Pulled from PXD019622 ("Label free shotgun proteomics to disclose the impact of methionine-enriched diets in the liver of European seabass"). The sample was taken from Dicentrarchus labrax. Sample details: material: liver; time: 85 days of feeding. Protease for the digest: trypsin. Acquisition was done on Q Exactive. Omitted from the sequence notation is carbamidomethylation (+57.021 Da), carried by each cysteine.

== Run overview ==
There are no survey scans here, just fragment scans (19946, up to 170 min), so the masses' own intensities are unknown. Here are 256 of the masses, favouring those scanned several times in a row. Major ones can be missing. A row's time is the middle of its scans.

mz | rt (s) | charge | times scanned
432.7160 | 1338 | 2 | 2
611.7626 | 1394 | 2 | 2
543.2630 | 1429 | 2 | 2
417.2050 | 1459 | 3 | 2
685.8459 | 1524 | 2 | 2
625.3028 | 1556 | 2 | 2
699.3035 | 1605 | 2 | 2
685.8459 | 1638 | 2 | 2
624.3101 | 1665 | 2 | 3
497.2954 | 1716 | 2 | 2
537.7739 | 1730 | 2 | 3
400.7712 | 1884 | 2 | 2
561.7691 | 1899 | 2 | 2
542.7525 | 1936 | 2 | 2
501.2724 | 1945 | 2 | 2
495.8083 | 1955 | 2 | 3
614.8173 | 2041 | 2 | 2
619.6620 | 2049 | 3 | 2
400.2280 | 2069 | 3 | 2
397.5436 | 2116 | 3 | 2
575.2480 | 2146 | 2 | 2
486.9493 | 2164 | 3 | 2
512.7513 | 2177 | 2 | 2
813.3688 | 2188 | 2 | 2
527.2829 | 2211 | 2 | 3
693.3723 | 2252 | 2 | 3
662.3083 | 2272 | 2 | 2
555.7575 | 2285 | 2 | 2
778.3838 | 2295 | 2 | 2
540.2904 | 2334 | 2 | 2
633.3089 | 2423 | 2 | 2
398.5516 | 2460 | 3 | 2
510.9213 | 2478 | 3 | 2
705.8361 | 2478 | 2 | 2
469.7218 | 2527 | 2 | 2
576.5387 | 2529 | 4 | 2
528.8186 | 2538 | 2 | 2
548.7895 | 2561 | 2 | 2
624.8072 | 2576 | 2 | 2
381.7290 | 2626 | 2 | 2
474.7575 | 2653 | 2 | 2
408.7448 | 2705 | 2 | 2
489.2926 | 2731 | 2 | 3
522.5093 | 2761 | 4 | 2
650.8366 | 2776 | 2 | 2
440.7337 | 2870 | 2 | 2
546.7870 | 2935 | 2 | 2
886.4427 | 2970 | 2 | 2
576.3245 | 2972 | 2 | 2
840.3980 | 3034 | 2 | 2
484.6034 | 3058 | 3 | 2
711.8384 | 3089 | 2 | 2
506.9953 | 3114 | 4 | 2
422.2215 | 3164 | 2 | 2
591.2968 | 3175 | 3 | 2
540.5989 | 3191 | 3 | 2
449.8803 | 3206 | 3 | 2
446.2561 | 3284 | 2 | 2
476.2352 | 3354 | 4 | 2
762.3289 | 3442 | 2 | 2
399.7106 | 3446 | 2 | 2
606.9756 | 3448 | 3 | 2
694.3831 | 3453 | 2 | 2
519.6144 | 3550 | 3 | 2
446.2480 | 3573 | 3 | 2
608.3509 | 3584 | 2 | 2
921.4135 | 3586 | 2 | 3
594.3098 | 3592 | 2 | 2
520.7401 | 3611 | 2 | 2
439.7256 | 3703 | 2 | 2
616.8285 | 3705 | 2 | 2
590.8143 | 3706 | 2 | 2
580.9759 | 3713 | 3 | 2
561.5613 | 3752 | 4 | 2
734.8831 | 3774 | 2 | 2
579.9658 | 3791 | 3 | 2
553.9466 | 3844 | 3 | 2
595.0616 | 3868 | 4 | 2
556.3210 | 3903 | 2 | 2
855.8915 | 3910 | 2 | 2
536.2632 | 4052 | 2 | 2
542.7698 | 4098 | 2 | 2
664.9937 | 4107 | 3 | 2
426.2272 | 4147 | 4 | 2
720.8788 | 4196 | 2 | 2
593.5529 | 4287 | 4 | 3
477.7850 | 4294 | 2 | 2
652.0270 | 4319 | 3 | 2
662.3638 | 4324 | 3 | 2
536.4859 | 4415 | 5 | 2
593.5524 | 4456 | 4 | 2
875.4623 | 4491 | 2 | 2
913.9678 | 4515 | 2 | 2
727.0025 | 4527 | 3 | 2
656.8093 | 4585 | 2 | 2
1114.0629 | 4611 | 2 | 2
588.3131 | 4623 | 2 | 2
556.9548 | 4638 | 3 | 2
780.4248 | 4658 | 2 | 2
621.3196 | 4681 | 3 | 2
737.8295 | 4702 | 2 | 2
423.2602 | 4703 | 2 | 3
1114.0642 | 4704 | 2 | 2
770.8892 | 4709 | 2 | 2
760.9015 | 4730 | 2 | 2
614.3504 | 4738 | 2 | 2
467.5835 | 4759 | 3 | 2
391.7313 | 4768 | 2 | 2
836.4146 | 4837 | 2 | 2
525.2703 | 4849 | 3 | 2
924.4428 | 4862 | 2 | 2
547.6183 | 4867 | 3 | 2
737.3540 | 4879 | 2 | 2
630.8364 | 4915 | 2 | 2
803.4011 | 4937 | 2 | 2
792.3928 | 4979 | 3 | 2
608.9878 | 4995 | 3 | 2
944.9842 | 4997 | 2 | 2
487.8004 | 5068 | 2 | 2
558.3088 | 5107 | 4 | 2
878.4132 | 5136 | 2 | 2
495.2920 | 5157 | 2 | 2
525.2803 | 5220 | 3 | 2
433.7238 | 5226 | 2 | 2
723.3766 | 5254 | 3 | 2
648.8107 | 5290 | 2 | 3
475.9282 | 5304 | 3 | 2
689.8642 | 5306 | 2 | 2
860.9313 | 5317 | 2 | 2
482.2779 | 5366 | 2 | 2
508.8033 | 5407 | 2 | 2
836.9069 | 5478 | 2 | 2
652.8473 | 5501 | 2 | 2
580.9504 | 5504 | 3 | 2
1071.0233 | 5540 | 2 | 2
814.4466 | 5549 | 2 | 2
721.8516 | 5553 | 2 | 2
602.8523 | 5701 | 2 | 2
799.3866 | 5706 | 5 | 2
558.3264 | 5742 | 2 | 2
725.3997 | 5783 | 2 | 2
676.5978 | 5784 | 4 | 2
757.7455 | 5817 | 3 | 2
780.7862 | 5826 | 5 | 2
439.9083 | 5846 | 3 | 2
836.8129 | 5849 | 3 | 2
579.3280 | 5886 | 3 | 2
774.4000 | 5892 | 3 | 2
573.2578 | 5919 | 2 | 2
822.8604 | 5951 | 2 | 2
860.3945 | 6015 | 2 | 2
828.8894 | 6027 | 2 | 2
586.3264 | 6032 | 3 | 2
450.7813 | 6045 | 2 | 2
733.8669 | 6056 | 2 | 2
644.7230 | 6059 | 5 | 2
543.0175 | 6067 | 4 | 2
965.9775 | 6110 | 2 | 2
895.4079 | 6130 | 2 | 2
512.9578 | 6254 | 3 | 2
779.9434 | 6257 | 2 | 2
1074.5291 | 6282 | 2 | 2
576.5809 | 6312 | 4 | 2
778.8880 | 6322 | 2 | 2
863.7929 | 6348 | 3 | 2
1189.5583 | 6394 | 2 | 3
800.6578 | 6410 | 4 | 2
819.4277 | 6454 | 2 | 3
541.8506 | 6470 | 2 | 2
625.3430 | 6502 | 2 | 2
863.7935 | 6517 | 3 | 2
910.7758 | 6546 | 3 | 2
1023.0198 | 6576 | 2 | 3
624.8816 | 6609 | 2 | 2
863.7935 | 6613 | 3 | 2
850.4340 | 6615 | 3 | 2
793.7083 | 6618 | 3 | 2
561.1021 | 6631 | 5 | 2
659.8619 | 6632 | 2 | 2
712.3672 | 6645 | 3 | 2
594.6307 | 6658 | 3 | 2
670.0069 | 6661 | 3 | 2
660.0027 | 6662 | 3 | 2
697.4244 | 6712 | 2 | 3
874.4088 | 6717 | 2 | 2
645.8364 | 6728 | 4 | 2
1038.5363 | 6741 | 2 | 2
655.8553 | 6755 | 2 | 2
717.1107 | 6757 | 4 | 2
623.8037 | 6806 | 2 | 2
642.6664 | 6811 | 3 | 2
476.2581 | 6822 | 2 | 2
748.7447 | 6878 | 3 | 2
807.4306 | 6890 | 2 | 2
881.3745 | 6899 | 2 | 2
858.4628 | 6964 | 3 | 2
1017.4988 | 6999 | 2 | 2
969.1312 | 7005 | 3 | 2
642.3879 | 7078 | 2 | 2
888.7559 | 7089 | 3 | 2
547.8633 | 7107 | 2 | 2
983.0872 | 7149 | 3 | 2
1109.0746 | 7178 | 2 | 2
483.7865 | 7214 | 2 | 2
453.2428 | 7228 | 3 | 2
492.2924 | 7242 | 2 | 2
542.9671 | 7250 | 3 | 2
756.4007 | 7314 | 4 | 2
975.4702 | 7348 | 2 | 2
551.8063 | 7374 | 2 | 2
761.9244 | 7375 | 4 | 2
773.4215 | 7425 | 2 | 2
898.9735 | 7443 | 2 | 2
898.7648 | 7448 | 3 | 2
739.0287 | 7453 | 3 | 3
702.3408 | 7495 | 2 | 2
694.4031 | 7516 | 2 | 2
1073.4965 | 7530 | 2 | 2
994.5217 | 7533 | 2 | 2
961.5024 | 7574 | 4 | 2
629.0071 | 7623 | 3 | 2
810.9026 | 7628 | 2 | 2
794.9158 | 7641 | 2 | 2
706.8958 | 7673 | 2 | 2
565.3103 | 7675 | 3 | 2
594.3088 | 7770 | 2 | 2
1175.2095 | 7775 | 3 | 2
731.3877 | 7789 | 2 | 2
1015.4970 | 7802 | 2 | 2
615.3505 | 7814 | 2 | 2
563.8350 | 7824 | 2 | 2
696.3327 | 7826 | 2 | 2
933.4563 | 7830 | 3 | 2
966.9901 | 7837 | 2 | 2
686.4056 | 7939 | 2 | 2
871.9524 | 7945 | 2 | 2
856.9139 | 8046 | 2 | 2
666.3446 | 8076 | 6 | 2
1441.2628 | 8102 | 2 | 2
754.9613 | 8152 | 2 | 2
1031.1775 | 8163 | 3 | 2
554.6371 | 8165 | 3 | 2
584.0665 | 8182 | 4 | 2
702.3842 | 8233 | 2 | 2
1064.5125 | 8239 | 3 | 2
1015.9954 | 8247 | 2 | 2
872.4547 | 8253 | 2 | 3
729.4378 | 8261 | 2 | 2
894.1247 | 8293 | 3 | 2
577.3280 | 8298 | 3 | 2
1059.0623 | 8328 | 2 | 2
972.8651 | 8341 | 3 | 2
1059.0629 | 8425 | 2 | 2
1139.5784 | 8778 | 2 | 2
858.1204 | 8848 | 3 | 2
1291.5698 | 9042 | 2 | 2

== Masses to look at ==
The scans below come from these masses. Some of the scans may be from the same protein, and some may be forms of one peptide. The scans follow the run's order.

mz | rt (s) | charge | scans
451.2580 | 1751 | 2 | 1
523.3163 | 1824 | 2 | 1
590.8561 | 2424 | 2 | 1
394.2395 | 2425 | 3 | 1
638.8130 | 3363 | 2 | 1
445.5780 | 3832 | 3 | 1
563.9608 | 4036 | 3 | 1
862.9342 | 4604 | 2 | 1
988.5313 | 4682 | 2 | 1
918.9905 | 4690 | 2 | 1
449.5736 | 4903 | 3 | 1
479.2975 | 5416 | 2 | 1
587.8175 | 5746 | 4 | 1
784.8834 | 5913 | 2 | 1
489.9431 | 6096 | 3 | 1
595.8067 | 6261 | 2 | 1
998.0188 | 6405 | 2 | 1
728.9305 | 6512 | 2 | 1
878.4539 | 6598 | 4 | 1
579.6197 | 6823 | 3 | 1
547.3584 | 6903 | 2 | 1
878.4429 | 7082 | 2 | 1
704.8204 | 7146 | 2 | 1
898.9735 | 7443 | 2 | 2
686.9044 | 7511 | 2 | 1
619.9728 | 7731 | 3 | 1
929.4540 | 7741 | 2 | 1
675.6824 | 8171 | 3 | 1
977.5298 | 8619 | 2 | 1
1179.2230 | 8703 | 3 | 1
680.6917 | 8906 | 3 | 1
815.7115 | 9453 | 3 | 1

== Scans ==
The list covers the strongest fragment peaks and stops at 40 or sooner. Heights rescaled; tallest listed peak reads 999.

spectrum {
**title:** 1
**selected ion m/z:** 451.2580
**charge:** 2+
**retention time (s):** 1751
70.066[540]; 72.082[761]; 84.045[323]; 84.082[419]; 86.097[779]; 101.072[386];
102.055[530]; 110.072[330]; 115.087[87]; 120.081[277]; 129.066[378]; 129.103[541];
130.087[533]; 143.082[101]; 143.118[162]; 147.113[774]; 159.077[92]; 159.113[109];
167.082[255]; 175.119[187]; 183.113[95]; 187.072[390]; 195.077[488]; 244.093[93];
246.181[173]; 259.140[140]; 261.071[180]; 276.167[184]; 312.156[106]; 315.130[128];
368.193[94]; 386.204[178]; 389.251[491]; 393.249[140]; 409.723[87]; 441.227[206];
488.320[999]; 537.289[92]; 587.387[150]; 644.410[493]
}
Assignments: y1 (175.12); y2 (276.17); y3 (389.25); y4 (488.32); y5 (587.39); y6 (644.41); b2 (129.07); b4 (315.13); y2-NH3 (259.14); a2 (101.07); int(GE-CO) (159.08); int(GE) (187.07); int(GEG) (244.09); imm(V) (72.08); imm(E-H2O) (84.05); imm(L/I) (86.10); imm(E) (102.06)
Suggested sequence: AGEGVVITR
Est. probability: 99%
Close rivals: nothing close
Protein: N-acylethanolamine-hydrolyzing acid amidase (NAAA, E6ZFN9)

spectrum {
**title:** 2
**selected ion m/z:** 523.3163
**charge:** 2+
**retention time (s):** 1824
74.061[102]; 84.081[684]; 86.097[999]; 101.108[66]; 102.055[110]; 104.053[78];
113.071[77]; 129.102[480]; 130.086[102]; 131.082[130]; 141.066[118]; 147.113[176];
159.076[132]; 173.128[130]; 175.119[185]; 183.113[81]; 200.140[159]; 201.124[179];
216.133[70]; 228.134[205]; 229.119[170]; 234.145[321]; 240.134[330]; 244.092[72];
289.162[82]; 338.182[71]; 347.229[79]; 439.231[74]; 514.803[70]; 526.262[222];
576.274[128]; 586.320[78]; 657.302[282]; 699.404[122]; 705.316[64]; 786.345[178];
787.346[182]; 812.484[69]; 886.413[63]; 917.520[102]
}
Assignments: y1 (147.11); y2 (234.15); y3 (347.23); b6 (586.32); b7 (699.40); b8 (812.48); y1-H2O (129.10); y1-NH3 (130.09); y2-H2O (216.13); a1 (101.11); precursor-NH3^2+ (514.80); imm(T) (74.06); imm(K-NH3) (84.08); imm(L/I) (86.10); imm(E) (102.06)
Suggested sequence: KGETGLLLSK
Est. probability: 99%
Close rivals: nothing close
Protein: long-chain-fatty-acid--CoA ligase (A0A8P4GLC7)

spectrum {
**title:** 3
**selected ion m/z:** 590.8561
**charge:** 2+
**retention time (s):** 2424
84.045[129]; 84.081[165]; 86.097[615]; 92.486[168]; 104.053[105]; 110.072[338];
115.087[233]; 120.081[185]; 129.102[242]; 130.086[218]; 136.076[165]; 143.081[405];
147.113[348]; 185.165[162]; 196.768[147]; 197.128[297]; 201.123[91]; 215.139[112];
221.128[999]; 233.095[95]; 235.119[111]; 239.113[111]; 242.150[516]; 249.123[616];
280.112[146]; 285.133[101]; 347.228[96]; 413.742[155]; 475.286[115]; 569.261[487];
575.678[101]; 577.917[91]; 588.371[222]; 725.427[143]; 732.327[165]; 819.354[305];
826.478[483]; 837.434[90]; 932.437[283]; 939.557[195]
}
Assignments: y1 (147.11); y3 (347.23); y4 (475.29); y5 (588.37); y6 (725.43); y7 (826.48); y7^2+ (413.74); y8 (939.56); b2 (143.08); b3 (242.15); y1-H2O (129.10); y1-NH3 (130.09); a2 (115.09); int(IT-H2O) (197.13); int(SL) (201.12); int(IT) (215.14); int(TH) (239.11); imm(Q-NH3) (84.05); imm(K-NH3) (84.08); imm(L/I) (86.10); imm(H) (110.07)
Suggested sequence: AAVITHLQSLK
Est. probability: 99%
Close rivals: nothing close
Protein: long-chain-fatty-acid--CoA ligase (A0A8P4GLC7)
Looks chimeric with: TFLSYPHCR [z=2] - b2 (249.12); y4 (569.26); y5 (732.33); y6 (819.35); y7 (932.44)

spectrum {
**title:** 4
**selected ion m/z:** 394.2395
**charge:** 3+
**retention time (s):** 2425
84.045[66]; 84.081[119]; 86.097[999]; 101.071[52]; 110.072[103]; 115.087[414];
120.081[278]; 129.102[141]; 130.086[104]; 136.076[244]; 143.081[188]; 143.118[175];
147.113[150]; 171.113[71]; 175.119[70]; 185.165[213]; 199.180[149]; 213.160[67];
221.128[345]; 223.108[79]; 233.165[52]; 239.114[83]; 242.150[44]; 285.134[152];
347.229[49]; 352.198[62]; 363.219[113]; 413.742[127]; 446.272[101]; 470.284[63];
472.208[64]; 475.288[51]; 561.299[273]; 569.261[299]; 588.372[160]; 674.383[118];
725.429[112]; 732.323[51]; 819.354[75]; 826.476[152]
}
The same neutral mass as scan 3, in a different charge state and at about the same time. The peaks in common include scan 3's b3, y1, y3, y4, y5, y6, y7 and y7^2+.
Assignments: y1 (147.11); y3 (347.23); y4 (475.29); y5 (588.37); y6 (725.43); y6^2+ (363.22); y7 (826.48); y7^2+ (413.74); y8^2+ (470.28); b2 (143.08); b3 (242.15); y1-H2O (129.10); y1-NH3 (130.09); a2 (115.09); int(AV-CO) (143.12); int(AV) (171.11); int(VI-CO) (185.17); int(VI) (213.16); int(TH) (239.11); int(ITH) (352.20); imm(Q-NH3) (84.05); imm(K-NH3) (84.08); imm(L/I) (86.10); imm(Q) (101.07); imm(H) (110.07)
Suggested sequence: AAVITHLQSLK
Est. probability: 99%
Close rivals: nothing close
Protein: long-chain-fatty-acid--CoA ligase (A0A8P4GLC7)
Looks chimeric with: TFLSYPHCR [z=3] - y1 (175.12); y3 (472.21); y4 (569.26); y5 (732.32); y6 (819.35)

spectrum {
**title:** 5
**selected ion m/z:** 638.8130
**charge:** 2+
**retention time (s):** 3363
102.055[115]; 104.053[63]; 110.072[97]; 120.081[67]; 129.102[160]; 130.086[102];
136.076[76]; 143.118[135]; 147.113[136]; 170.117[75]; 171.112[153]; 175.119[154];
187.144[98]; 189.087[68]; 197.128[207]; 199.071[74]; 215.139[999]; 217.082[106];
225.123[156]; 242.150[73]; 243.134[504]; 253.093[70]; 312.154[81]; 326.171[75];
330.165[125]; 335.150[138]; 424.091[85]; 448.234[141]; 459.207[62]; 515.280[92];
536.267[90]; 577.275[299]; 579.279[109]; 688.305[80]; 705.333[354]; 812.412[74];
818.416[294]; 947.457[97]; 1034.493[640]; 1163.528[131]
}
Assignments: none made
Suggested sequence: unidentified

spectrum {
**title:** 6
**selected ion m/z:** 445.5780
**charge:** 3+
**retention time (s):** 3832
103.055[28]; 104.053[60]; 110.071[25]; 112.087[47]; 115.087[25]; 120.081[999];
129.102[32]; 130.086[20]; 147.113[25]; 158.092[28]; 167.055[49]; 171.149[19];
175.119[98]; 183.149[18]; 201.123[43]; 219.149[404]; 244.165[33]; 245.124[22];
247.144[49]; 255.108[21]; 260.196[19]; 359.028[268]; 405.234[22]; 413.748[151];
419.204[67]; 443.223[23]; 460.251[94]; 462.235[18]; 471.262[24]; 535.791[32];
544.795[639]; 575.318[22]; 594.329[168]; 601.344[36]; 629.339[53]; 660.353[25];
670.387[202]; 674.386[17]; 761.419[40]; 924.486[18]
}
Assignments: y1 (175.12); y4 (460.25); y6 (670.39); y7^2+ (413.75); y8^2+ (471.26); y9^2+ (544.80); y10^2+ (594.33); b2 (247.14); y1-NH3 (158.09); y2-NH3 (245.12); y4-NH3 (443.22); y7-NH3^2+ (405.23); y8-NH3 (924.49); y9-H2O^2+ (535.79); a2 (219.15); int(FDR) (419.20); imm(R-NH3) (112.09); imm(F) (120.08)
Suggested sequence: FVFDRPLPTSR
Est. probability: 99%
Close rivals: nothing close
Protein: Proteasome subunit alpha type (psma1, A0A8C4F3R5)

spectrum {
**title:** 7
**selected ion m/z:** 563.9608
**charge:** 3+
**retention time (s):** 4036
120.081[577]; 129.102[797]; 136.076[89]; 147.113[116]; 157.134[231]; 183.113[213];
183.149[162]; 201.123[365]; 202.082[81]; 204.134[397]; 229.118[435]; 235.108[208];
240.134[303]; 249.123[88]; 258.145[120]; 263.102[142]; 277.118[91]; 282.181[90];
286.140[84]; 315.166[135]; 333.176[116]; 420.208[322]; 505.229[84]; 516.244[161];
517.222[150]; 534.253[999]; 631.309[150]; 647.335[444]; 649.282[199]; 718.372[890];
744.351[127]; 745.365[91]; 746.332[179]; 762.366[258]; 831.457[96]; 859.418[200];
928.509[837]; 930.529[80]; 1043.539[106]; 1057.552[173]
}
Assignments: y1 (147.11); y2 (204.13); y3 (333.18); y4 (420.21); y5 (534.25); y6 (647.34); y7 (718.37); y8 (831.46); y9 (928.51); y10 (1057.55); b2 (229.12); b4 (505.23); b6 (762.37); b7 (859.42); b9 (1043.54); y1-H2O (129.10); y3-H2O (315.17); y5-H2O (516.24); y5-NH3 (517.22); b6-H2O (744.35); a2 (201.12); int(NS) (202.08); int(DF-CO) (235.11); int(EK-H2O) (240.13); int(FE-CO) (249.12); int(EK) (258.15); int(DF) (263.10); int(FE) (277.12); int(PIA) (282.18); imm(F) (120.08)
Suggested sequence: IDFEKEPIAINSEGK
Est. probability: 99%
Close rivals: nothing close
Protein: Cytoplasmic aconitate hydratase (A0A8C4E7S4)

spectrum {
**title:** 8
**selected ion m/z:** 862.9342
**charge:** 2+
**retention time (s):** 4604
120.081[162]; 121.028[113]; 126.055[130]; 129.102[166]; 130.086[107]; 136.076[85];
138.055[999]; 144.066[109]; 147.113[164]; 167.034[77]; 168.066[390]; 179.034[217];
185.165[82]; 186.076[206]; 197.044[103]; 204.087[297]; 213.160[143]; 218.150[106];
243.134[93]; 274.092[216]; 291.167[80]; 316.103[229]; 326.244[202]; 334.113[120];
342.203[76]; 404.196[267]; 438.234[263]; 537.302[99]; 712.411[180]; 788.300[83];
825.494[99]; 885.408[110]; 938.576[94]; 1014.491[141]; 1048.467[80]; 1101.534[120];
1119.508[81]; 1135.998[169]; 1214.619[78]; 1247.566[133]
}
Assignments: y1 (147.11); y2 (218.15); b8 (885.41); b9 (1048.47); b10 (1119.51); b11 (1247.57); y1-H2O (129.10); y1-NH3 (130.09); imm(F) (120.08); imm(Y) (136.08)
Suggested sequence: RAGLDEDQYAQFLAK
Est. probability: 90%
Close rivals: nothing close
Protein: Ketoreductase domain-containing protein (zgc:101858, A0A8C4EWN6)
Looks chimeric with: LEVAVLSPSQQAVPCK [z=2] - b2 (243.13); b3 (342.20); y3 (404.20); y10 (1101.53); y11 (1214.62)

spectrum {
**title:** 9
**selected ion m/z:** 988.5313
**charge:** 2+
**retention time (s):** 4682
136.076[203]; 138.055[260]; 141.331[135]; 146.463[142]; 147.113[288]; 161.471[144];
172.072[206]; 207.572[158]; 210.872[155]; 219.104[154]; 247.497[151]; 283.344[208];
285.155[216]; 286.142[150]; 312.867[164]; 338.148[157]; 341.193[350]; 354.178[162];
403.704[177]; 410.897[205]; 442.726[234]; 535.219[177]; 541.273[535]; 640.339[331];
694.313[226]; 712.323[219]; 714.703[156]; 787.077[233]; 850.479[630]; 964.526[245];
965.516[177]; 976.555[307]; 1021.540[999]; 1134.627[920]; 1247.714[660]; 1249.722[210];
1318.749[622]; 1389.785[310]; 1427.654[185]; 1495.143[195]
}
Assignments: none made
Suggested sequence: unidentified

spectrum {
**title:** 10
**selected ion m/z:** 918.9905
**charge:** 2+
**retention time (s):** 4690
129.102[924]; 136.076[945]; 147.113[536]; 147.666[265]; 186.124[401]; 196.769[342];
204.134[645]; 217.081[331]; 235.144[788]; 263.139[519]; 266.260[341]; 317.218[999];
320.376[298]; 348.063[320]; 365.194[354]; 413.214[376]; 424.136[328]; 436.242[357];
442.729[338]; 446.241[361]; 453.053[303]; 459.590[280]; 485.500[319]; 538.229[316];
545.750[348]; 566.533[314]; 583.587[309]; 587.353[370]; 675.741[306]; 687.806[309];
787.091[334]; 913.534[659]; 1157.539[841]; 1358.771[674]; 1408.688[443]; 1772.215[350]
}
Assignments: y1 (147.11); y2 (204.13); y3 (317.22); y9 (913.53); y13 (1358.77); b2 (263.14); y1-H2O (129.10); y2-H2O (186.12); a2 (235.14); int(PYGK) (446.24); imm(Y) (136.08)
Suggested sequence: YVDTPYGKPSDALILGK
Est. probability: 90%
Close rivals: nothing close
Protein: Purine nucleoside phosphorylase (A0A8C4EDW4)

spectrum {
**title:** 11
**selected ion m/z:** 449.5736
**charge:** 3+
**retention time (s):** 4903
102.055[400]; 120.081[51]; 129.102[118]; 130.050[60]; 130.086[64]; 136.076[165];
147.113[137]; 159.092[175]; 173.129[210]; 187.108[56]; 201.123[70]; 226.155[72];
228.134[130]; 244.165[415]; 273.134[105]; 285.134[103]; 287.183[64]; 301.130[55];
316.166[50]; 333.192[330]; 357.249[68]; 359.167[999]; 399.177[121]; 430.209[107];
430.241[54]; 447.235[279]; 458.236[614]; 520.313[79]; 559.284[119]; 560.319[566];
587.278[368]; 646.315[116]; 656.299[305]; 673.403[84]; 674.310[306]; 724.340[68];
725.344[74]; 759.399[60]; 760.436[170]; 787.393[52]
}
Assignments: y1 (147.11); y2 (333.19); y3 (447.24); y4 (560.32); y5 (673.40); y6 (760.44); b3 (359.17); b4 (458.24); b5 (587.28); b6 (674.31); b7 (787.39); y1-H2O (129.10); y1-NH3 (130.09); y2-NH3 (316.17); y3-NH3 (430.21); b5-H2O^2+ (285.13); b6-H2O (656.30); a4 (430.24); a5 (559.28); a6 (646.32); a7 (759.40); int(SI-CO) (173.13); int(SI) (201.12); int(LN) (228.13); int(NW-CO) (273.13); int(NW) (301.13); imm(E) (102.06); imm(W) (159.09)
Suggested sequence: RSDVESILNWK
Est. probability: 99%
Close rivals: nothing close
Protein: Cytoplasmic aconitate hydratase (A0A8C4E7S4)

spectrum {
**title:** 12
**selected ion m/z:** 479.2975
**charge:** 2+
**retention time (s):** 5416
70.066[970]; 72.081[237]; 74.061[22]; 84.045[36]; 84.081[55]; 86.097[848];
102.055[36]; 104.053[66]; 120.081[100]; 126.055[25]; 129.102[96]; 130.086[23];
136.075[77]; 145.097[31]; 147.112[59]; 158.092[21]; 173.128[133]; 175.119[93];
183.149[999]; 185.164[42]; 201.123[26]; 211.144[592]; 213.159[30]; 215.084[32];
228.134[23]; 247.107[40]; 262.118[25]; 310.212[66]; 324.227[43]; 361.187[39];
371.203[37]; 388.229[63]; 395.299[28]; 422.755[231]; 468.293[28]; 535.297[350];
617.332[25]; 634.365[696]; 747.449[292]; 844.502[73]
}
Assignments: y1 (175.12); y3 (388.23); y4 (535.30); y5 (634.37); y6 (747.45); y7 (844.50); y7^2+ (422.76); b2 (211.14); b3 (324.23); y1-NH3 (158.09); y3-NH3 (371.20); a2 (183.15); int(LV-CO) (185.16); int(LV) (213.16); int(FN) (262.12); int(PLV) (310.21); int(VFN) (361.19); imm(P) (70.07); imm(V) (72.08); imm(L/I) (86.10); imm(F) (120.08)
Suggested sequence: LPLVFNVR
Est. probability: 65%
Close rivals: LPIVFNVR 30%
Leucine and isoleucine cannot be told apart here.
Protein: UDP-glucuronosyltransferase (LOC127376571, A0A8P4K1H8)

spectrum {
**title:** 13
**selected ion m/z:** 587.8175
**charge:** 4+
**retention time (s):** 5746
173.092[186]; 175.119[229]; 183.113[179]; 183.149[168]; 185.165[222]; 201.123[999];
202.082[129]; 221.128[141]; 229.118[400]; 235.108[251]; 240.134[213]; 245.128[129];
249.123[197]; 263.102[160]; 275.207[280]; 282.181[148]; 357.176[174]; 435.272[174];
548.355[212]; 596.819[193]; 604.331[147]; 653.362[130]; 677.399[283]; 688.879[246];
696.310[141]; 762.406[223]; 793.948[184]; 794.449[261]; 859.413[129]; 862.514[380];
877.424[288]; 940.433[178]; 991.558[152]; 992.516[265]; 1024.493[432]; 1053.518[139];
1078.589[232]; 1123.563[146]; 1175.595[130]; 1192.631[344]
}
Relative to scan 7, the neutral mass is about 658.38 Da heavier. Recurring here: that scan's b2 and b7. Moved by the same mass: that scan's y2 to 862.51 (y7 here), y3 to 991.56 (y8 here), y4 to 1078.59 (y9 here), y5 to 1192.63 (y10 here).
Assignments: y1 (175.12); y3 (435.27); y4 (548.36); y5 (677.40); y7 (862.51); y8 (991.56); y9 (1078.59); y10 (1192.63); y10^2+ (596.82); y11^2+ (653.36); y12^2+ (688.88); y14^2+ (793.95); b2 (229.12); b7 (859.41); y10-NH3 (1175.60); a2 (201.12); int(NS) (202.08); int(DF-CO) (235.11); int(DF) (263.10); int(PIA) (282.18); y14^2+ isotope (794.45)
Suggested sequence: IDFEKEPIAINSEGKEIFLR
Est. probability: 99%
Close rivals: nothing close
Protein: Cytoplasmic aconitate hydratase (A0A8C4E7S4)

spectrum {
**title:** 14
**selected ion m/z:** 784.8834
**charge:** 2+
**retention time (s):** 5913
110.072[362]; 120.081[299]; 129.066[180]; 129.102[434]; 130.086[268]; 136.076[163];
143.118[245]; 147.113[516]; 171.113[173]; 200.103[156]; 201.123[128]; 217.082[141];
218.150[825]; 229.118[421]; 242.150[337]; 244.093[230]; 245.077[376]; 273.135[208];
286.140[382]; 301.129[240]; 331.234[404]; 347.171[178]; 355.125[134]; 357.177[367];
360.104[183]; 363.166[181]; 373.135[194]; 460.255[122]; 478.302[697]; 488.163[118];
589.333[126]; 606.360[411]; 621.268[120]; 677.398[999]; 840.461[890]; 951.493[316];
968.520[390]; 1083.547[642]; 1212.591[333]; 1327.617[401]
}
Assignments: y1 (147.11); y2 (218.15); y3 (331.23); y4 (478.30); y5 (606.36); y6 (677.40); y7 (840.46); y8 (968.52); y9 (1083.55); y10 (1212.59); y11 (1327.62); b2 (129.07); b3 (242.15); b4 (357.18); y1-H2O (129.10); y1-NH3 (130.09); y2-NH3 (201.12); y5-NH3 (589.33); y8-NH3 (951.49); int(GL-CO) (143.12); int(GL) (171.11); int(AQ) (200.10); int(DE-CO) (217.08); int(LD) (229.12); int(DQ) (244.09); int(DE) (245.08); int(GLD) (286.14); int(AQF) (347.17); int(EDQ-H2O) (355.13); int(DED) (360.10); int(QYA) (363.17); int(EDQ) (373.14); int(AQFL) (460.26); int(DEDQ) (488.16); imm(F) (120.08); imm(Y) (136.08)
Suggested sequence: AGLDEDQYAQFLAK
Est. probability: 99%
Close rivals: nothing close
Protein: Ketoreductase domain-containing protein (zgc:101858, A0A8C4EWN6)

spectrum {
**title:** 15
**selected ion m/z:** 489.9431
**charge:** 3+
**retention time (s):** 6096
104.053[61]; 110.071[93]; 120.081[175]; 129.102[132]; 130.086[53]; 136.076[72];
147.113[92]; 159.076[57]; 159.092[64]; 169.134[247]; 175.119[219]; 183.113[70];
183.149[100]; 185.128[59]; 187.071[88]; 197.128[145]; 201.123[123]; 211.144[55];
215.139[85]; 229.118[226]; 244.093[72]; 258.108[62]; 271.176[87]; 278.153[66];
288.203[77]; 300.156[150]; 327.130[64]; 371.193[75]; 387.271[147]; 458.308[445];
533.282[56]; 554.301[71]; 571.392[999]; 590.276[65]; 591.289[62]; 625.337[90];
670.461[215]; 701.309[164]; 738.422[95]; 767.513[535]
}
Assignments: y1 (175.12); y2 (288.20); y3 (387.27); y4 (458.31); y5 (571.39); y6 (670.46); y7 (767.51); b2 (229.12); b3 (300.16); b4 (371.19); b7 (701.31); y2-NH3 (271.18); a2 (201.12); int(AS) (159.08); int(PV-CO) (169.13); int(LA) (185.13); int(DA) (187.07); int(PV) (197.13); int(DQ) (244.09); int(DAA) (258.11)
Suggested sequence: IDAASDQPVLAVLR
Est. probability: 99%
Close rivals: nothing close
Protein: long-chain-fatty-acid--CoA ligase (A0A8P4GLC7)

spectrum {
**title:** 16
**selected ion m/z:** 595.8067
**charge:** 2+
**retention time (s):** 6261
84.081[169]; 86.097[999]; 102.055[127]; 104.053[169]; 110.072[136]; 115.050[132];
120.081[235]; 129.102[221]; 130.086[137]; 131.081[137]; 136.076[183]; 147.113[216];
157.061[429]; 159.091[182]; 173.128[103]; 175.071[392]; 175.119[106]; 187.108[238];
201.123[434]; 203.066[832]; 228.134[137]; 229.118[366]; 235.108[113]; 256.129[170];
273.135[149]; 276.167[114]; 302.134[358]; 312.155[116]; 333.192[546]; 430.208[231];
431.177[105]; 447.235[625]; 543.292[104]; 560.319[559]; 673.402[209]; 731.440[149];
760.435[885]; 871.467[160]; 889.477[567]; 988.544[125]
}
Relative to scan 11, the neutral mass is about 156.10 Da lighter. Recurring here: scan 11's y1, y2, y3, y4, y5 and y6. Shifted by that mass: that scan's b3 to 203.07 (b2 here), b4 to 302.13 (b3 here), b5 to 431.18 (b4 here).
Assignments: y1 (147.11); y2 (333.19); y3 (447.24); y4 (560.32); y5 (673.40); y6 (760.44); y7 (889.48); y8 (988.54); b2 (203.07); b3 (302.13); b4 (431.18); y1-H2O (129.10); y1-NH3 (130.09); y3-NH3 (430.21); y4-NH3 (543.29); y7-H2O (871.47); a2 (175.07); int(SI-CO) (173.13); int(SI) (201.12); int(LN) (228.13); int(VE) (229.12); imm(K-NH3) (84.08); imm(L/I) (86.10); imm(E) (102.06); imm(W) (159.09)
Suggested sequence: SDVESILNWK
Est. probability: 99%
Close rivals: nothing close
Protein: Cytoplasmic aconitate hydratase (A0A8C4E7S4)

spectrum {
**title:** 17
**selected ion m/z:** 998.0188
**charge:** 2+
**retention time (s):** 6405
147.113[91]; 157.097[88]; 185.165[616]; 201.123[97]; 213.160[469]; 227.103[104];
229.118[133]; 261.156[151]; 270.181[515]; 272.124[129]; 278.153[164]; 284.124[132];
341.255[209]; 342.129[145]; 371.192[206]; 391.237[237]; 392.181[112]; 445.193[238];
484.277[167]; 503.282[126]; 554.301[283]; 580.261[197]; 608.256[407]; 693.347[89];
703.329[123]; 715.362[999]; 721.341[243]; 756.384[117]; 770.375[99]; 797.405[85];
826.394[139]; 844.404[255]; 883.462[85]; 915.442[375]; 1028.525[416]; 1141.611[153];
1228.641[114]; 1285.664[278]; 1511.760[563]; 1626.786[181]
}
Assignments: y1 (147.11); y2 (261.16); y4 (503.28); y6 (715.36); y7 (844.40); y8 (915.44); y9 (1028.53); y10 (1141.61); y11 (1228.64); y12 (1285.66); y14 (1511.76); y14^2+ (756.38); y15 (1626.79); b2 (213.16); b3 (270.18); b5 (484.28); y7-H2O (826.39); a2 (185.17); int(VG) (157.10); int(SI) (201.12); int(PE) (227.10); int(GVD) (272.12); int(PEG) (284.12); int(DPE) (342.13); int(VGVD) (371.19)
Suggested sequence: IVGVDPEGSILAEPDELNK
Est. probability: 99%
Close rivals: nothing close
Protein: Cystathionine beta-synthase (LOC127378551, A0A8C4F3S7)

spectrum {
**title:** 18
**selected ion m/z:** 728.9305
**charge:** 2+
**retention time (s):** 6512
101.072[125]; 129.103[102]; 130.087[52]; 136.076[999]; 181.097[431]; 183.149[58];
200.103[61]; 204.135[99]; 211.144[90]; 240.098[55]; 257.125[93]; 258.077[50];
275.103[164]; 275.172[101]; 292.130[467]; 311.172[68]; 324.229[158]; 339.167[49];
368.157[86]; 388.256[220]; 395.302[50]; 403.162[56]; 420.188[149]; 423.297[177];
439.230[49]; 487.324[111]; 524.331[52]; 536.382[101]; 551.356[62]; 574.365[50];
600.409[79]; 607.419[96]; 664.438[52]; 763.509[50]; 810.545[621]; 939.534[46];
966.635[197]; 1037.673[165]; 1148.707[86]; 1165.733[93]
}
Assignments: y2 (204.14); y3 (275.17); y4 (388.26); y5 (487.32); y6 (600.41); y8 (810.55); y10 (966.64); y11 (1037.67); y12 (1165.73); b2 (292.13); b3 (420.19); y1-H2O (129.10); y1-NH3 (130.09); y12-NH3 (1148.71); b2-NH3 (275.10); b3-NH3 (403.16); int(PL-CO) (183.15); int(QA) (200.10); int(PL) (211.14); int(QQ) (257.13); int(PLL) (324.23); int(VPLL) (423.30); int(PLLVL) (536.38); int(PLLVLA) (607.42); imm(Q) (101.07); imm(Y) (136.08)
Suggested sequence: YQQAGVPLLVLAGK
Est. probability: 99%
Close rivals: nothing close
Protein: Cytoplasmic aconitate hydratase (A0A8C4E7S4)

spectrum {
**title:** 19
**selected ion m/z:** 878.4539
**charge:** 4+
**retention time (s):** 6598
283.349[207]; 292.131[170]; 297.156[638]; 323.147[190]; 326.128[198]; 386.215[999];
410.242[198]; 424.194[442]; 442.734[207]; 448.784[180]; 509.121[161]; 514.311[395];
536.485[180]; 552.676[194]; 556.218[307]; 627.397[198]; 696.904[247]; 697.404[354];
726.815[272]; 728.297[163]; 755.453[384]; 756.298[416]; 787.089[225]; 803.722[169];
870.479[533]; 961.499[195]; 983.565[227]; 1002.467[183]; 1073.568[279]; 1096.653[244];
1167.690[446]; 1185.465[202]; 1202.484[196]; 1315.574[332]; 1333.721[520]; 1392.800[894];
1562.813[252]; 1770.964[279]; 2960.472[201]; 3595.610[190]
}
Assignments: y4 (386.22); y5 (514.31); y6 (627.40); y7 (755.45); y8 (870.48); y9 (983.57); y10 (1096.65); y11 (1167.69); y13 (1392.80); y13^2+ (696.90); b3 (326.13); b5 (556.22); b7 (756.30); b11 (1202.48); b12 (1315.57); b13^2+ (726.82); int(PQA) (297.16); int(PQAL) (410.24); y13^2+ isotope (697.40)
Suggested sequence: MGHTEEAPYDAIHVGAAAPTVPQALLDQLKPGGR
Est. probability: 90%
Close rivals: nothing close
Protein: Protein-L-isoaspartate(D-aspartate) O-methyltransferase (pcmt, A0A8C4GEX7)

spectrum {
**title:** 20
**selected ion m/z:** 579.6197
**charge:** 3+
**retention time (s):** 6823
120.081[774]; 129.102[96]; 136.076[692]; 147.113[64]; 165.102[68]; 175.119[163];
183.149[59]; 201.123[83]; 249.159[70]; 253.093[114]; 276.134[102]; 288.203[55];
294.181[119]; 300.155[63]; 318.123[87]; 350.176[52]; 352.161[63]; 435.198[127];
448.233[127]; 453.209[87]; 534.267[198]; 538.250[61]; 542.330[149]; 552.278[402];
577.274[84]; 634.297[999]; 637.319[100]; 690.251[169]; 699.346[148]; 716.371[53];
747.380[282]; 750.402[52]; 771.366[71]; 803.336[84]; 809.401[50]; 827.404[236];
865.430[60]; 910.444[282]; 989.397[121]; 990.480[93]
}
Assignments: y1 (175.12); y3 (448.23); y4 (577.27); y5 (634.30); y6 (747.38); y7 (910.44); b2 (253.09); b3 (352.16); b4 (453.21); b5 (552.28); b6 (699.35); b6^2+ (350.18); b7 (827.40); y2-NH3 (318.12); b4-H2O (435.20); b5-H2O (534.27); b7-H2O (809.40); int(VT) (201.12); int(FQ) (276.13); int(IGE) (300.16); imm(F) (120.08); imm(Y) (136.08)
Suggested sequence: HDVTVFQYIGELCR
Est. probability: 99%
Close rivals: nothing close
Protein: long-chain-fatty-acid--CoA ligase (A0A8P4GLC7)

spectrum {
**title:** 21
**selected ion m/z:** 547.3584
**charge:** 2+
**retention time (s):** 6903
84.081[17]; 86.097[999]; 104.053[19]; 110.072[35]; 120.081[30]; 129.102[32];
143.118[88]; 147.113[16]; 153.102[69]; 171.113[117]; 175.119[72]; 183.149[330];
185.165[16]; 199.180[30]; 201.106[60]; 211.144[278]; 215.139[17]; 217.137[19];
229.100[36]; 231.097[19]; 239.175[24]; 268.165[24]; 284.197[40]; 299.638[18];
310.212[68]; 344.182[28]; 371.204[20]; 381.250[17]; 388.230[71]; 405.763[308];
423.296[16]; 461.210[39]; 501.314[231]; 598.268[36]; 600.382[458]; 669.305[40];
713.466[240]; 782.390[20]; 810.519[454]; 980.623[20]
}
Assignments: y1 (175.12); y3 (388.23); y4 (501.31); y5 (600.38); y6 (713.47); y7 (810.52); y7^2+ (405.76); y9 (980.62); b2 (171.11); b3 (284.20); b4 (381.25); y3-NH3 (371.20); b2-H2O (153.10); a2 (143.12); int(LP-CO) (183.15); int(LP) (211.14); int(GLP) (268.17); int(PLV) (310.21); int(LPLV) (423.30); imm(L/I) (86.10)
Suggested sequence: LGLPLVLNVR
Est. probability: 99%
Close rivals: nothing close
Protein: a variant or close relative of UDP-glucuronosyltransferase (LOC127376571, A0A8P4K1H8)

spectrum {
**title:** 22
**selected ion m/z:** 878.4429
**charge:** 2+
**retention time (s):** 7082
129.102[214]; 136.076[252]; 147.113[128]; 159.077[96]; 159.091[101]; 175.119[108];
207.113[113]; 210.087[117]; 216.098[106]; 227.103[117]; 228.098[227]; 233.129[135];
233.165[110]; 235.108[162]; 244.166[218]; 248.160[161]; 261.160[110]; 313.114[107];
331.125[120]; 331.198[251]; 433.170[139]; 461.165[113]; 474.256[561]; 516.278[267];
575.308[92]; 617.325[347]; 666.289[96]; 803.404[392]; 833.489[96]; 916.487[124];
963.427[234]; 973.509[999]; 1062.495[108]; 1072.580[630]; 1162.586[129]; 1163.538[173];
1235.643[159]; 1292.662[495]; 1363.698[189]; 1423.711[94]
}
Assignments: y1 (147.11); y2 (244.17); y3 (331.20); y5 (516.28); y6 (617.33); y7 (803.40); y8 (916.49); y9 (973.51); y10 (1072.58); y11 (1235.64); y12 (1292.66); y13 (1363.70); b2 (159.08); y1-H2O (129.10); b3-H2O (228.10); b7-H2O (666.29); int(SF-CO) (207.11); int(QS) (216.10); int(SF) (235.11); imm(Y) (136.08); imm(W) (159.09)
Suggested sequence: GTSFAGYVGLWTGQSPK
Est. probability: 99%
Close rivals: nothing close
Protein: N-acylethanolamine-hydrolyzing acid amidase (NAAA, E6ZFN9)

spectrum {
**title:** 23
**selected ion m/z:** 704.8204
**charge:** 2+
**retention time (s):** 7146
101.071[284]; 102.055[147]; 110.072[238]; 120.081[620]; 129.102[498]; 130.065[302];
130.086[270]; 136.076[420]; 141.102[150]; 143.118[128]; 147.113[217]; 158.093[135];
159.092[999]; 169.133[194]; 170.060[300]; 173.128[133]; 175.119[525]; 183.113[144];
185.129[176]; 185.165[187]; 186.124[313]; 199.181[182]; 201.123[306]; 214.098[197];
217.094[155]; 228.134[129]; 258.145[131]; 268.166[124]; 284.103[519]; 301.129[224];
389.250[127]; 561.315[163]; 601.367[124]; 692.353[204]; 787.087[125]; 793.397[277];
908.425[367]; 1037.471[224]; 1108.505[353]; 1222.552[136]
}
Assignments: y1 (175.12); y4 (561.32); y5 (692.35); y6 (793.40); y7 (908.43); y8 (1037.47); y9 (1108.51); y10 (1222.55); b2 (301.13); y1-NH3 (158.09); b2-NH3 (284.10); imm(E) (102.06); imm(W) (159.09)
Suggested sequence: WNAEDTMSWLR
Est. probability: 99%
Close rivals: nothing close
Protein: mRNA (2'-O-methyladenosine-N(6)-)-methyltransferase (A0A8P4FXU2)

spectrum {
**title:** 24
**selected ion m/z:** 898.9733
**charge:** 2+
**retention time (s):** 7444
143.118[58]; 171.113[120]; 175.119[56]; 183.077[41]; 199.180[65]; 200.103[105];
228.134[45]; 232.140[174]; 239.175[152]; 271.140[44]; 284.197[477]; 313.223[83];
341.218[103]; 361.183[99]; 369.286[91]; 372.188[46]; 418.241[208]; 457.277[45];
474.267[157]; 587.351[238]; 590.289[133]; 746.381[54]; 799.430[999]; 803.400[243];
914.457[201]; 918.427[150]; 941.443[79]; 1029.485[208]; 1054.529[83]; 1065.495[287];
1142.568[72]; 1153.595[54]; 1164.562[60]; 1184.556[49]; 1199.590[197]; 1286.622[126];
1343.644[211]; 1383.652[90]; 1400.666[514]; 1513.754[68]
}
Assignments: y1 (175.12); y2 (232.14); y3 (361.18); y4 (474.27); y5 (587.35); y7 (799.43); y8 (914.46); y9 (1029.49); y10 (1142.57); y11 (1199.59); y12 (1286.62); y13 (1343.64); y14 (1400.67); y15 (1513.75); b2 (171.11); b3 (284.20); a2 (143.12); int(IGG) (228.13); int(GIIG) (341.22)
Suggested sequence: IGIIGGSGLDDPDILEGR
Est. probability: 99%
Close rivals: nothing close
Protein: Purine nucleoside phosphorylase (A0A8C4EDW4)
Looks chimeric with: AQALDRDGNLVDDFVFDGGVGDVGSR [z=3] - b2 (200.10); b3 (271.14); y4 (418.24); y6 (590.29); y8 (746.38); y9 (803.40); y10 (918.43); b9 (941.44); b10 (1054.53); y11 (1065.50); b11 (1153.60); y12 (1164.56); b13 (1383.65)

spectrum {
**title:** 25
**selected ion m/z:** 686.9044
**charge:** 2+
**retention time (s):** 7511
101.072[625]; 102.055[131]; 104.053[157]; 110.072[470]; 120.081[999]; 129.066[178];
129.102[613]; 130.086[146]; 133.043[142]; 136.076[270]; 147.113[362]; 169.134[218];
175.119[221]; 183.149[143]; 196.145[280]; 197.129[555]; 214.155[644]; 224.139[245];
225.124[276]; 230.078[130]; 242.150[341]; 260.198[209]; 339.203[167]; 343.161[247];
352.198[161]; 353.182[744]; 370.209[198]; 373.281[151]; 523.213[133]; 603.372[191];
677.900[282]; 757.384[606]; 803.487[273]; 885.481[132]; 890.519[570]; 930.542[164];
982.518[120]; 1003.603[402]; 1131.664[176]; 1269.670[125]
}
Assignments: y1 (147.11); y2 (260.20); y3 (373.28); y5 (603.37); y7 (803.49); y8 (890.52); y9 (1003.60); y10 (1131.66); b2 (242.15); b3 (370.21); y1-H2O (129.10); y1-NH3 (130.09); b2-H2O (224.14); b2-NH3 (225.12); b3-H2O (352.20); b3-NH3 (353.18); b9-H2O (982.52); a1 (101.07); a2 (214.16); precursor-H2O^2+ (677.90); imm(E) (102.06)
Suggested sequence: QLQLSSLTEILK
Est. probability: 99%
Close rivals: nothing close
Protein: Receptor protein-tyrosine kinase (LOC127355198, A0A8C4HIY9)

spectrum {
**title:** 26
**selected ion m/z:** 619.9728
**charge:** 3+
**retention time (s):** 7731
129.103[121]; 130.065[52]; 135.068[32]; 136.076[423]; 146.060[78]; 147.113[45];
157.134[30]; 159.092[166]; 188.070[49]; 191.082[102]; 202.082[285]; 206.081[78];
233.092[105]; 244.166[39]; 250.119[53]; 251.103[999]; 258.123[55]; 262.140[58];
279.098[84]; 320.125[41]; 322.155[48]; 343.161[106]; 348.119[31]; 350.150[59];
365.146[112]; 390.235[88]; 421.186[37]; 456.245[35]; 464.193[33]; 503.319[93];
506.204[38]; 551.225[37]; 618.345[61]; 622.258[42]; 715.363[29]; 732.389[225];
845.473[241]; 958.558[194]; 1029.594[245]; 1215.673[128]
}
Assignments: y1 (147.11); y2 (262.14); y3 (390.24); y4 (503.32); y5 (618.35); y6 (732.39); y7 (845.47); y8 (958.56); y9 (1029.59); y10 (1215.67); b2 (279.10); y1-H2O (129.10); y6-NH3 (715.36); b3-H2O (348.12); a2 (251.10); int(SN) (202.08); int(WA) (258.12); int(YW-CO) (322.16); int(IND) (343.16); int(YW) (350.15); int(YSN) (365.15); int(YWA) (421.19); int(IIND) (456.25); int(NYW) (464.19); int(SNYW) (551.23); imm(Y) (136.08); imm(W) (159.09)
Suggested sequence: DYSNYWAIINDLKDK
Est. probability: 99%
Close rivals: nothing close
Protein: Keratin 93 (krt94, A0A8C4ILG3) (or a close relative)

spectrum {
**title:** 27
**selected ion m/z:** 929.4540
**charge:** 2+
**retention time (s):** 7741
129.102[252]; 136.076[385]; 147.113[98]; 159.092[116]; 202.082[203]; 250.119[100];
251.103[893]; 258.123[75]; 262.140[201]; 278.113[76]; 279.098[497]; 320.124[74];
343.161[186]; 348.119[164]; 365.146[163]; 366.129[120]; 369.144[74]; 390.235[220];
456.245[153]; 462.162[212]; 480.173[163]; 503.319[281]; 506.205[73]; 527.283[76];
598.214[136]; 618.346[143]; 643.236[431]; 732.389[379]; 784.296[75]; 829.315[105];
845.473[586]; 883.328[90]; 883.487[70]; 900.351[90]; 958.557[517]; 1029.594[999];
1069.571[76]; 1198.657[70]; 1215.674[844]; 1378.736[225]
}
The same neutral mass as scan 26, at another charge and at about the same time. Shared peaks include that scan's y3, y4, y5, y6, y7, y8, y9 and y10.
Assignments: y1 (147.11); y2 (262.14); y3 (390.24); y4 (503.32); y5 (618.35); y6 (732.39); y7 (845.47); y8 (958.56); y9 (1029.59); y10 (1215.67); y11 (1378.74); b2 (279.10); b3 (366.13); b4 (480.17); b5 (643.24); b6 (829.32); b7 (900.35); y1-H2O (129.10); y10-NH3 (1198.66); b3-H2O (348.12); b4-H2O (462.16); b7-NH3 (883.33); a2 (251.10); int(SN) (202.08); int(NY-CO) (250.12); int(WA) (258.12); int(NY) (278.11); int(IND) (343.16); int(YSN) (365.15); int(IIND) (456.25); imm(Y) (136.08); imm(W) (159.09)
Suggested sequence: DYSNYWAIINDLKDK
Est. probability: 99%
Close rivals: nothing close
Protein: Keratin 93 (krt94, A0A8C4ILG3) (or a close relative)

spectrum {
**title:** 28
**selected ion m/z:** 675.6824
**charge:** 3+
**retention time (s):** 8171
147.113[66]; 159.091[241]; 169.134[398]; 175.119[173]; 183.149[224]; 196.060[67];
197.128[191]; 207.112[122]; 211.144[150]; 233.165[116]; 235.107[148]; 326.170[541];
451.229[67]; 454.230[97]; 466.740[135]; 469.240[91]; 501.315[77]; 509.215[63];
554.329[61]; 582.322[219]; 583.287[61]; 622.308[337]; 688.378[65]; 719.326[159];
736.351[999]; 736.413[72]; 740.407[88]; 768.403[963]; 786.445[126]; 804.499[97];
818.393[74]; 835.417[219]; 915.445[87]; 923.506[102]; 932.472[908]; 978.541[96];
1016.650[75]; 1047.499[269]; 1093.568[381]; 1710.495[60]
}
Assignments: y1 (175.12); y5 (622.31); y6 (736.35); y7 (835.42); y8 (932.47); y8^2+ (466.74); y9 (1047.50); b5 (469.24); b6 (582.32); b7 (768.40); b9 (978.54); b10 (1093.57); y6-NH3 (719.33); y7-NH3 (818.39); y8-NH3 (915.45); b5-H2O (451.23); a6 (554.33); a7 (740.41); int(PV-CO) (169.13); int(PL-CO) (183.15); int(PV) (197.13); int(PL) (211.14); int(PLD) (326.17); int(PADIW) (583.29); imm(W) (159.09)
Suggested sequence: KGPADIWPLDPVNGGWFR
Est. probability: 99%
Close rivals: nothing close
Protein: N-acylethanolamine-hydrolyzing acid amidase (NAAA, E6ZFN9)

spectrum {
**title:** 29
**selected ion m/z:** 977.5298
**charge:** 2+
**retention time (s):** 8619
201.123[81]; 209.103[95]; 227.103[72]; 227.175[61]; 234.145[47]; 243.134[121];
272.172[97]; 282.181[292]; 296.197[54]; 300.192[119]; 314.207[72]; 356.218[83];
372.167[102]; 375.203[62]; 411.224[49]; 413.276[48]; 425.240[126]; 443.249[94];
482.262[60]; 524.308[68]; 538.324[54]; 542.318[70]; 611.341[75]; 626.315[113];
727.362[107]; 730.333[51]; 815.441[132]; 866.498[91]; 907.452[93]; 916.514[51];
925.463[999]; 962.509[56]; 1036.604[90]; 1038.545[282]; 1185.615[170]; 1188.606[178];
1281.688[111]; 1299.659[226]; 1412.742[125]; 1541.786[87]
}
Assignments: y2 (234.15); y4 (482.26); y6 (626.32); y7 (727.36); y9 (925.46); y10 (1038.55); y11 (1185.62); y12 (1299.66); y13 (1412.74); y14 (1541.79); b3 (300.19); b4 (413.28); b5 (542.32); b8 (916.51); y9-H2O (907.45); b3-H2O (282.18); b5-H2O (524.31); int(SL) (201.12); int(LL) (227.18); int(LE) (243.13); int(SLL-H2O) (296.20); int(SLL) (314.21); int(LLE) (356.22); int(LNF) (375.20); int(SLLE) (443.25)
Suggested sequence: VSLLELNFLPTTGSTFSK
Est. probability: 99%
Close rivals: nothing close
Protein: 26S proteasome non-ATPase regulatory subunit 8 (psmd8, A0A8P4KF34)

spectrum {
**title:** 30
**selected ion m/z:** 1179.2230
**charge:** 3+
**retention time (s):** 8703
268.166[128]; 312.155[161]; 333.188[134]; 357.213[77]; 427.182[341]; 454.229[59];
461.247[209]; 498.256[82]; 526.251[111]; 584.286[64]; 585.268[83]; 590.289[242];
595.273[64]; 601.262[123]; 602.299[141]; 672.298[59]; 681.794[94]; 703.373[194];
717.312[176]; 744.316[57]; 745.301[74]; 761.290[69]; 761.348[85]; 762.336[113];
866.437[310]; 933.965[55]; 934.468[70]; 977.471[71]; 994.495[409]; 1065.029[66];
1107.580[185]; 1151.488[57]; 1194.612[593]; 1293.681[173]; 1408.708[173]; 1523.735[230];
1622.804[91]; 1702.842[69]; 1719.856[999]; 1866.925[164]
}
Assignments: y3 (333.19); y4 (461.25); y5 (590.29); y6 (703.37); y7 (866.44); y8 (994.50); y9 (1107.58); y10 (1194.61); y11 (1293.68); y12 (1408.71); y13 (1523.74); y14 (1622.80); y15 (1719.86); y16 (1866.93); y16^2+ (933.97); b4 (357.21); b6 (602.30); b10 (1151.49); y8-NH3 (977.47); y15-NH3 (1702.84); b3-H2O (268.17); b5-NH3 (454.23); b6-H2O (584.29); b6-NH3 (585.27); b7-H2O (744.32); b7-NH3 (745.30); int(PVD) (312.16); int(PVDD) (427.18); int(PVDDV) (526.25); y16^2+ isotope (934.47)
Suggested sequence: ATIANMCPEYGATAAFFPVDDVSIQYLEQTGR
Est. probability: 99%
Close rivals: nothing close
Protein: a variant or close relative of Cytoplasmic aconitate hydratase (A0A8C4E7S4)

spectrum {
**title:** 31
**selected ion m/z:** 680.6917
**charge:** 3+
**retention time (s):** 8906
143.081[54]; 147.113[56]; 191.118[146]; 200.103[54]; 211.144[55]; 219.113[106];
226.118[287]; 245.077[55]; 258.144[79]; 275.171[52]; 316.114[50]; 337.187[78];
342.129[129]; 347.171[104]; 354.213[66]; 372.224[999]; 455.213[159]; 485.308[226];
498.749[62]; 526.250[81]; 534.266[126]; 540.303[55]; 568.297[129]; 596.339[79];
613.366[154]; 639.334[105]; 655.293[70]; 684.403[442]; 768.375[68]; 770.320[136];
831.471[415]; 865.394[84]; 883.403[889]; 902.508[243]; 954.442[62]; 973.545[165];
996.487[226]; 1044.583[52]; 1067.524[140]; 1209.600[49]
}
Assignments: y1 (147.11); y2 (275.17); y3 (372.22); y4 (485.31); y5 (613.37); y6 (684.40); y7 (831.47); y8 (902.51); y9 (973.55); y10 (1044.58); b2 (211.14); b4 (455.21); b5 (568.30); b6 (639.33); b7 (768.38); b8 (883.40); b9 (996.49); b10 (1067.52); b12 (1209.60); y2-NH3 (258.14); y3-H2O (354.21); y5-NH3 (596.34); b8-H2O (865.39); a5 (540.30); int(AA) (143.08); int(AF-CO) (191.12); int(AQ) (200.10); int(AF) (219.11); int(PQ) (226.12); int(ED) (245.08); int(AED) (316.11); int(PED) (342.13); int(FAQ) (347.17); int(PEDIA) (526.25); int(PEDIAE) (655.29)
Suggested sequence: LPEDIAEDIAAAFAQLPQK
Est. probability: 98%
Close rivals: nothing close
Protein: UDP-glucuronosyltransferase (LOC127376571, A0A8P4K1H8)

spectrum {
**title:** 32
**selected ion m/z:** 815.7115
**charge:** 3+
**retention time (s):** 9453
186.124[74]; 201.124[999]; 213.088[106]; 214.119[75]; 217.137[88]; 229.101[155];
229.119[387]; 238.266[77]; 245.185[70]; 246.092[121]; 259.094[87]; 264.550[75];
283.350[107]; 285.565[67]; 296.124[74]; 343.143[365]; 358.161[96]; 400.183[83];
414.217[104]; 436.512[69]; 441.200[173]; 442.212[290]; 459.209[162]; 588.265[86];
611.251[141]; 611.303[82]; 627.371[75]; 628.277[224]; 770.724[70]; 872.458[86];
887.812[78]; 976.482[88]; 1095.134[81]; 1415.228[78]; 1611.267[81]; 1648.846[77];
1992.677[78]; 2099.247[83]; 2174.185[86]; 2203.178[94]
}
Assignments: y2 (245.19); y8 (872.46); b2 (229.12); b3 (358.16); b4 (459.21); b4-H2O (441.20); b5-H2O (588.27); a2 (201.12); int(PMN) (343.14); int(NVAD) (400.18); int(PMNV) (442.21); int(PMNVAD) (628.28)
Suggested sequence: DIETFYNTTVEEMPMNVADLI
Est. probability: 90%
Close rivals: nothing close
Protein: RNA helicase (LOC127349463, A0A8C4EDY4)

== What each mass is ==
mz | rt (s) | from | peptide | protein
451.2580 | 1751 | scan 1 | AGEGVVITR | NAAA
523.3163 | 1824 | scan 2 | KGETGLLLSK | long-chain-fatty-acid--CoA ligase (A0A8P4GLC7)
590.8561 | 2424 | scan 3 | AAVITHLQSLK | long-chain-fatty-acid--CoA ligase (A0A8P4GLC7)
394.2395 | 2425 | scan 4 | AAVITHLQSLK | long-chain-fatty-acid--CoA ligase (A0A8P4GLC7)
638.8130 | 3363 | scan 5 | unlabelled | -
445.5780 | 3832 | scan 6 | FVFDRPLPTSR | psma1
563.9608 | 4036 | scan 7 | IDFEKEPIAINSEGK | Cytoplasmic aconitate hydratase (A0A8C4E7S4)
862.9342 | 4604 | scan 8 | RAGLDEDQYAQFLAK | Ketoreductase domain-containing protein (A0A8C4EWN6)
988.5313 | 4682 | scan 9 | unlabelled | -
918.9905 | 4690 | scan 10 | YVDTPYGKPSDALILGK | Purine nucleoside phosphorylase (A0A8C4EDW4)
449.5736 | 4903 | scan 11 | RSDVESILNWK | Cytoplasmic aconitate hydratase (A0A8C4E7S4)
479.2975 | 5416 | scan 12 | LPLVFNVR (I or L uncertain) | UDP-glucuronosyltransferase (A0A8P4K1H8)
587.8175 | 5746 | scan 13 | IDFEKEPIAINSEGKEIFLR | Cytoplasmic aconitate hydratase (A0A8C4E7S4)
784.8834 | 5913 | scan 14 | AGLDEDQYAQFLAK | Ketoreductase domain-containing protein (A0A8C4EWN6)
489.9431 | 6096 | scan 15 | IDAASDQPVLAVLR | long-chain-fatty-acid--CoA ligase (A0A8P4GLC7)
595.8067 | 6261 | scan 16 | SDVESILNWK | Cytoplasmic aconitate hydratase (A0A8C4E7S4)
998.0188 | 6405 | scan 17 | IVGVDPEGSILAEPDELNK | Cystathionine beta-synthase (A0A8C4F3S7)
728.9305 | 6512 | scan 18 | YQQAGVPLLVLAGK | Cytoplasmic aconitate hydratase (A0A8C4E7S4)
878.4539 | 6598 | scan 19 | MGHTEEAPYDAIHVGAAAPTVPQALLDQLKPGGR | pcmt
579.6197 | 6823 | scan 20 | HDVTVFQYIGELCR | long-chain-fatty-acid--CoA ligase (A0A8P4GLC7)
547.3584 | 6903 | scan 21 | LGLPLVLNVR | a variant or close relative of UDP-glucuronosyltransferase (A0A8P4K1H8)
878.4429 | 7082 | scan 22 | GTSFAGYVGLWTGQSPK | NAAA
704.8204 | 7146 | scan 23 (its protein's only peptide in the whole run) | WNAEDTMSWLR | mRNA (2'-O-methyladenosine-N(6)-)-methyltransferase (A0A8P4FXU2) (rests on one peptide)
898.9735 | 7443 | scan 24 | IGIIGGSGLDDPDILEGR | Purine nucleoside phosphorylase (A0A8C4EDW4)
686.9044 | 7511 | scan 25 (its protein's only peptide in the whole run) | QLQLSSLTEILK | Receptor protein-tyrosine kinase (A0A8C4HIY9) (rests on one peptide)
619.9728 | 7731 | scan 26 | DYSNYWAIINDLKDK | krt94 (or a close relative)
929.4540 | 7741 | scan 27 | DYSNYWAIINDLKDK | krt94 (or a close relative)
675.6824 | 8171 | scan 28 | KGPADIWPLDPVNGGWFR | NAAA
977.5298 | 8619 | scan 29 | VSLLELNFLPTTGSTFSK | psmd8
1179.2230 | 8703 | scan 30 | ATIANMCPEYGATAAFFPVDDVSIQYLEQTGR | a variant or close relative of Cytoplasmic aconitate hydratase (A0A8C4E7S4)
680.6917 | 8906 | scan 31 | LPEDIAEDIAAAFAQLPQK | UDP-glucuronosyltransferase (A0A8P4K1H8)
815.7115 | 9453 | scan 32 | DIETFYNTTVEEMPMNVADLI | RNA helicase (A0A8C4EDY4)

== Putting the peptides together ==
- Scans 1, 22 and 28: 3 peptides of N-acylethanolamine-hydrolyzing acid amidase (NAAA, E6ZFN9). These scans cover residues 157-173, 244-252 and 255-272 of its 368 residues.
- Scans 2, 3, 4, 15 and 20: 4 peptides of long-chain-fatty-acid--CoA ligase (A0A8P4GLC7). These scans cover residues 214-227, 250-260, 320-333 and 428-437 of its 629 residues.
- Scans 7, 11, 13, 16, 18 and 30: 6 peptides of Cytoplasmic aconitate hydratase (A0A8C4E7S4) or of its close relatives.
- Scans 8 and 14: 2 peptides of Ketoreductase domain-containing protein (zgc:101858, A0A8C4EWN6). These scans cover residues 203-217 of its 265 residues.
- Scans 10 and 24: 2 peptides of Purine nucleoside phosphorylase (A0A8C4EDW4). These scans cover residues 9-26 and 30-46 of its 303 residues.
- Scans 12, 21 and 31: 3 peptides of UDP-glucuronosyltransferase (LOC127376571, A0A8P4K1H8) or of its close relatives.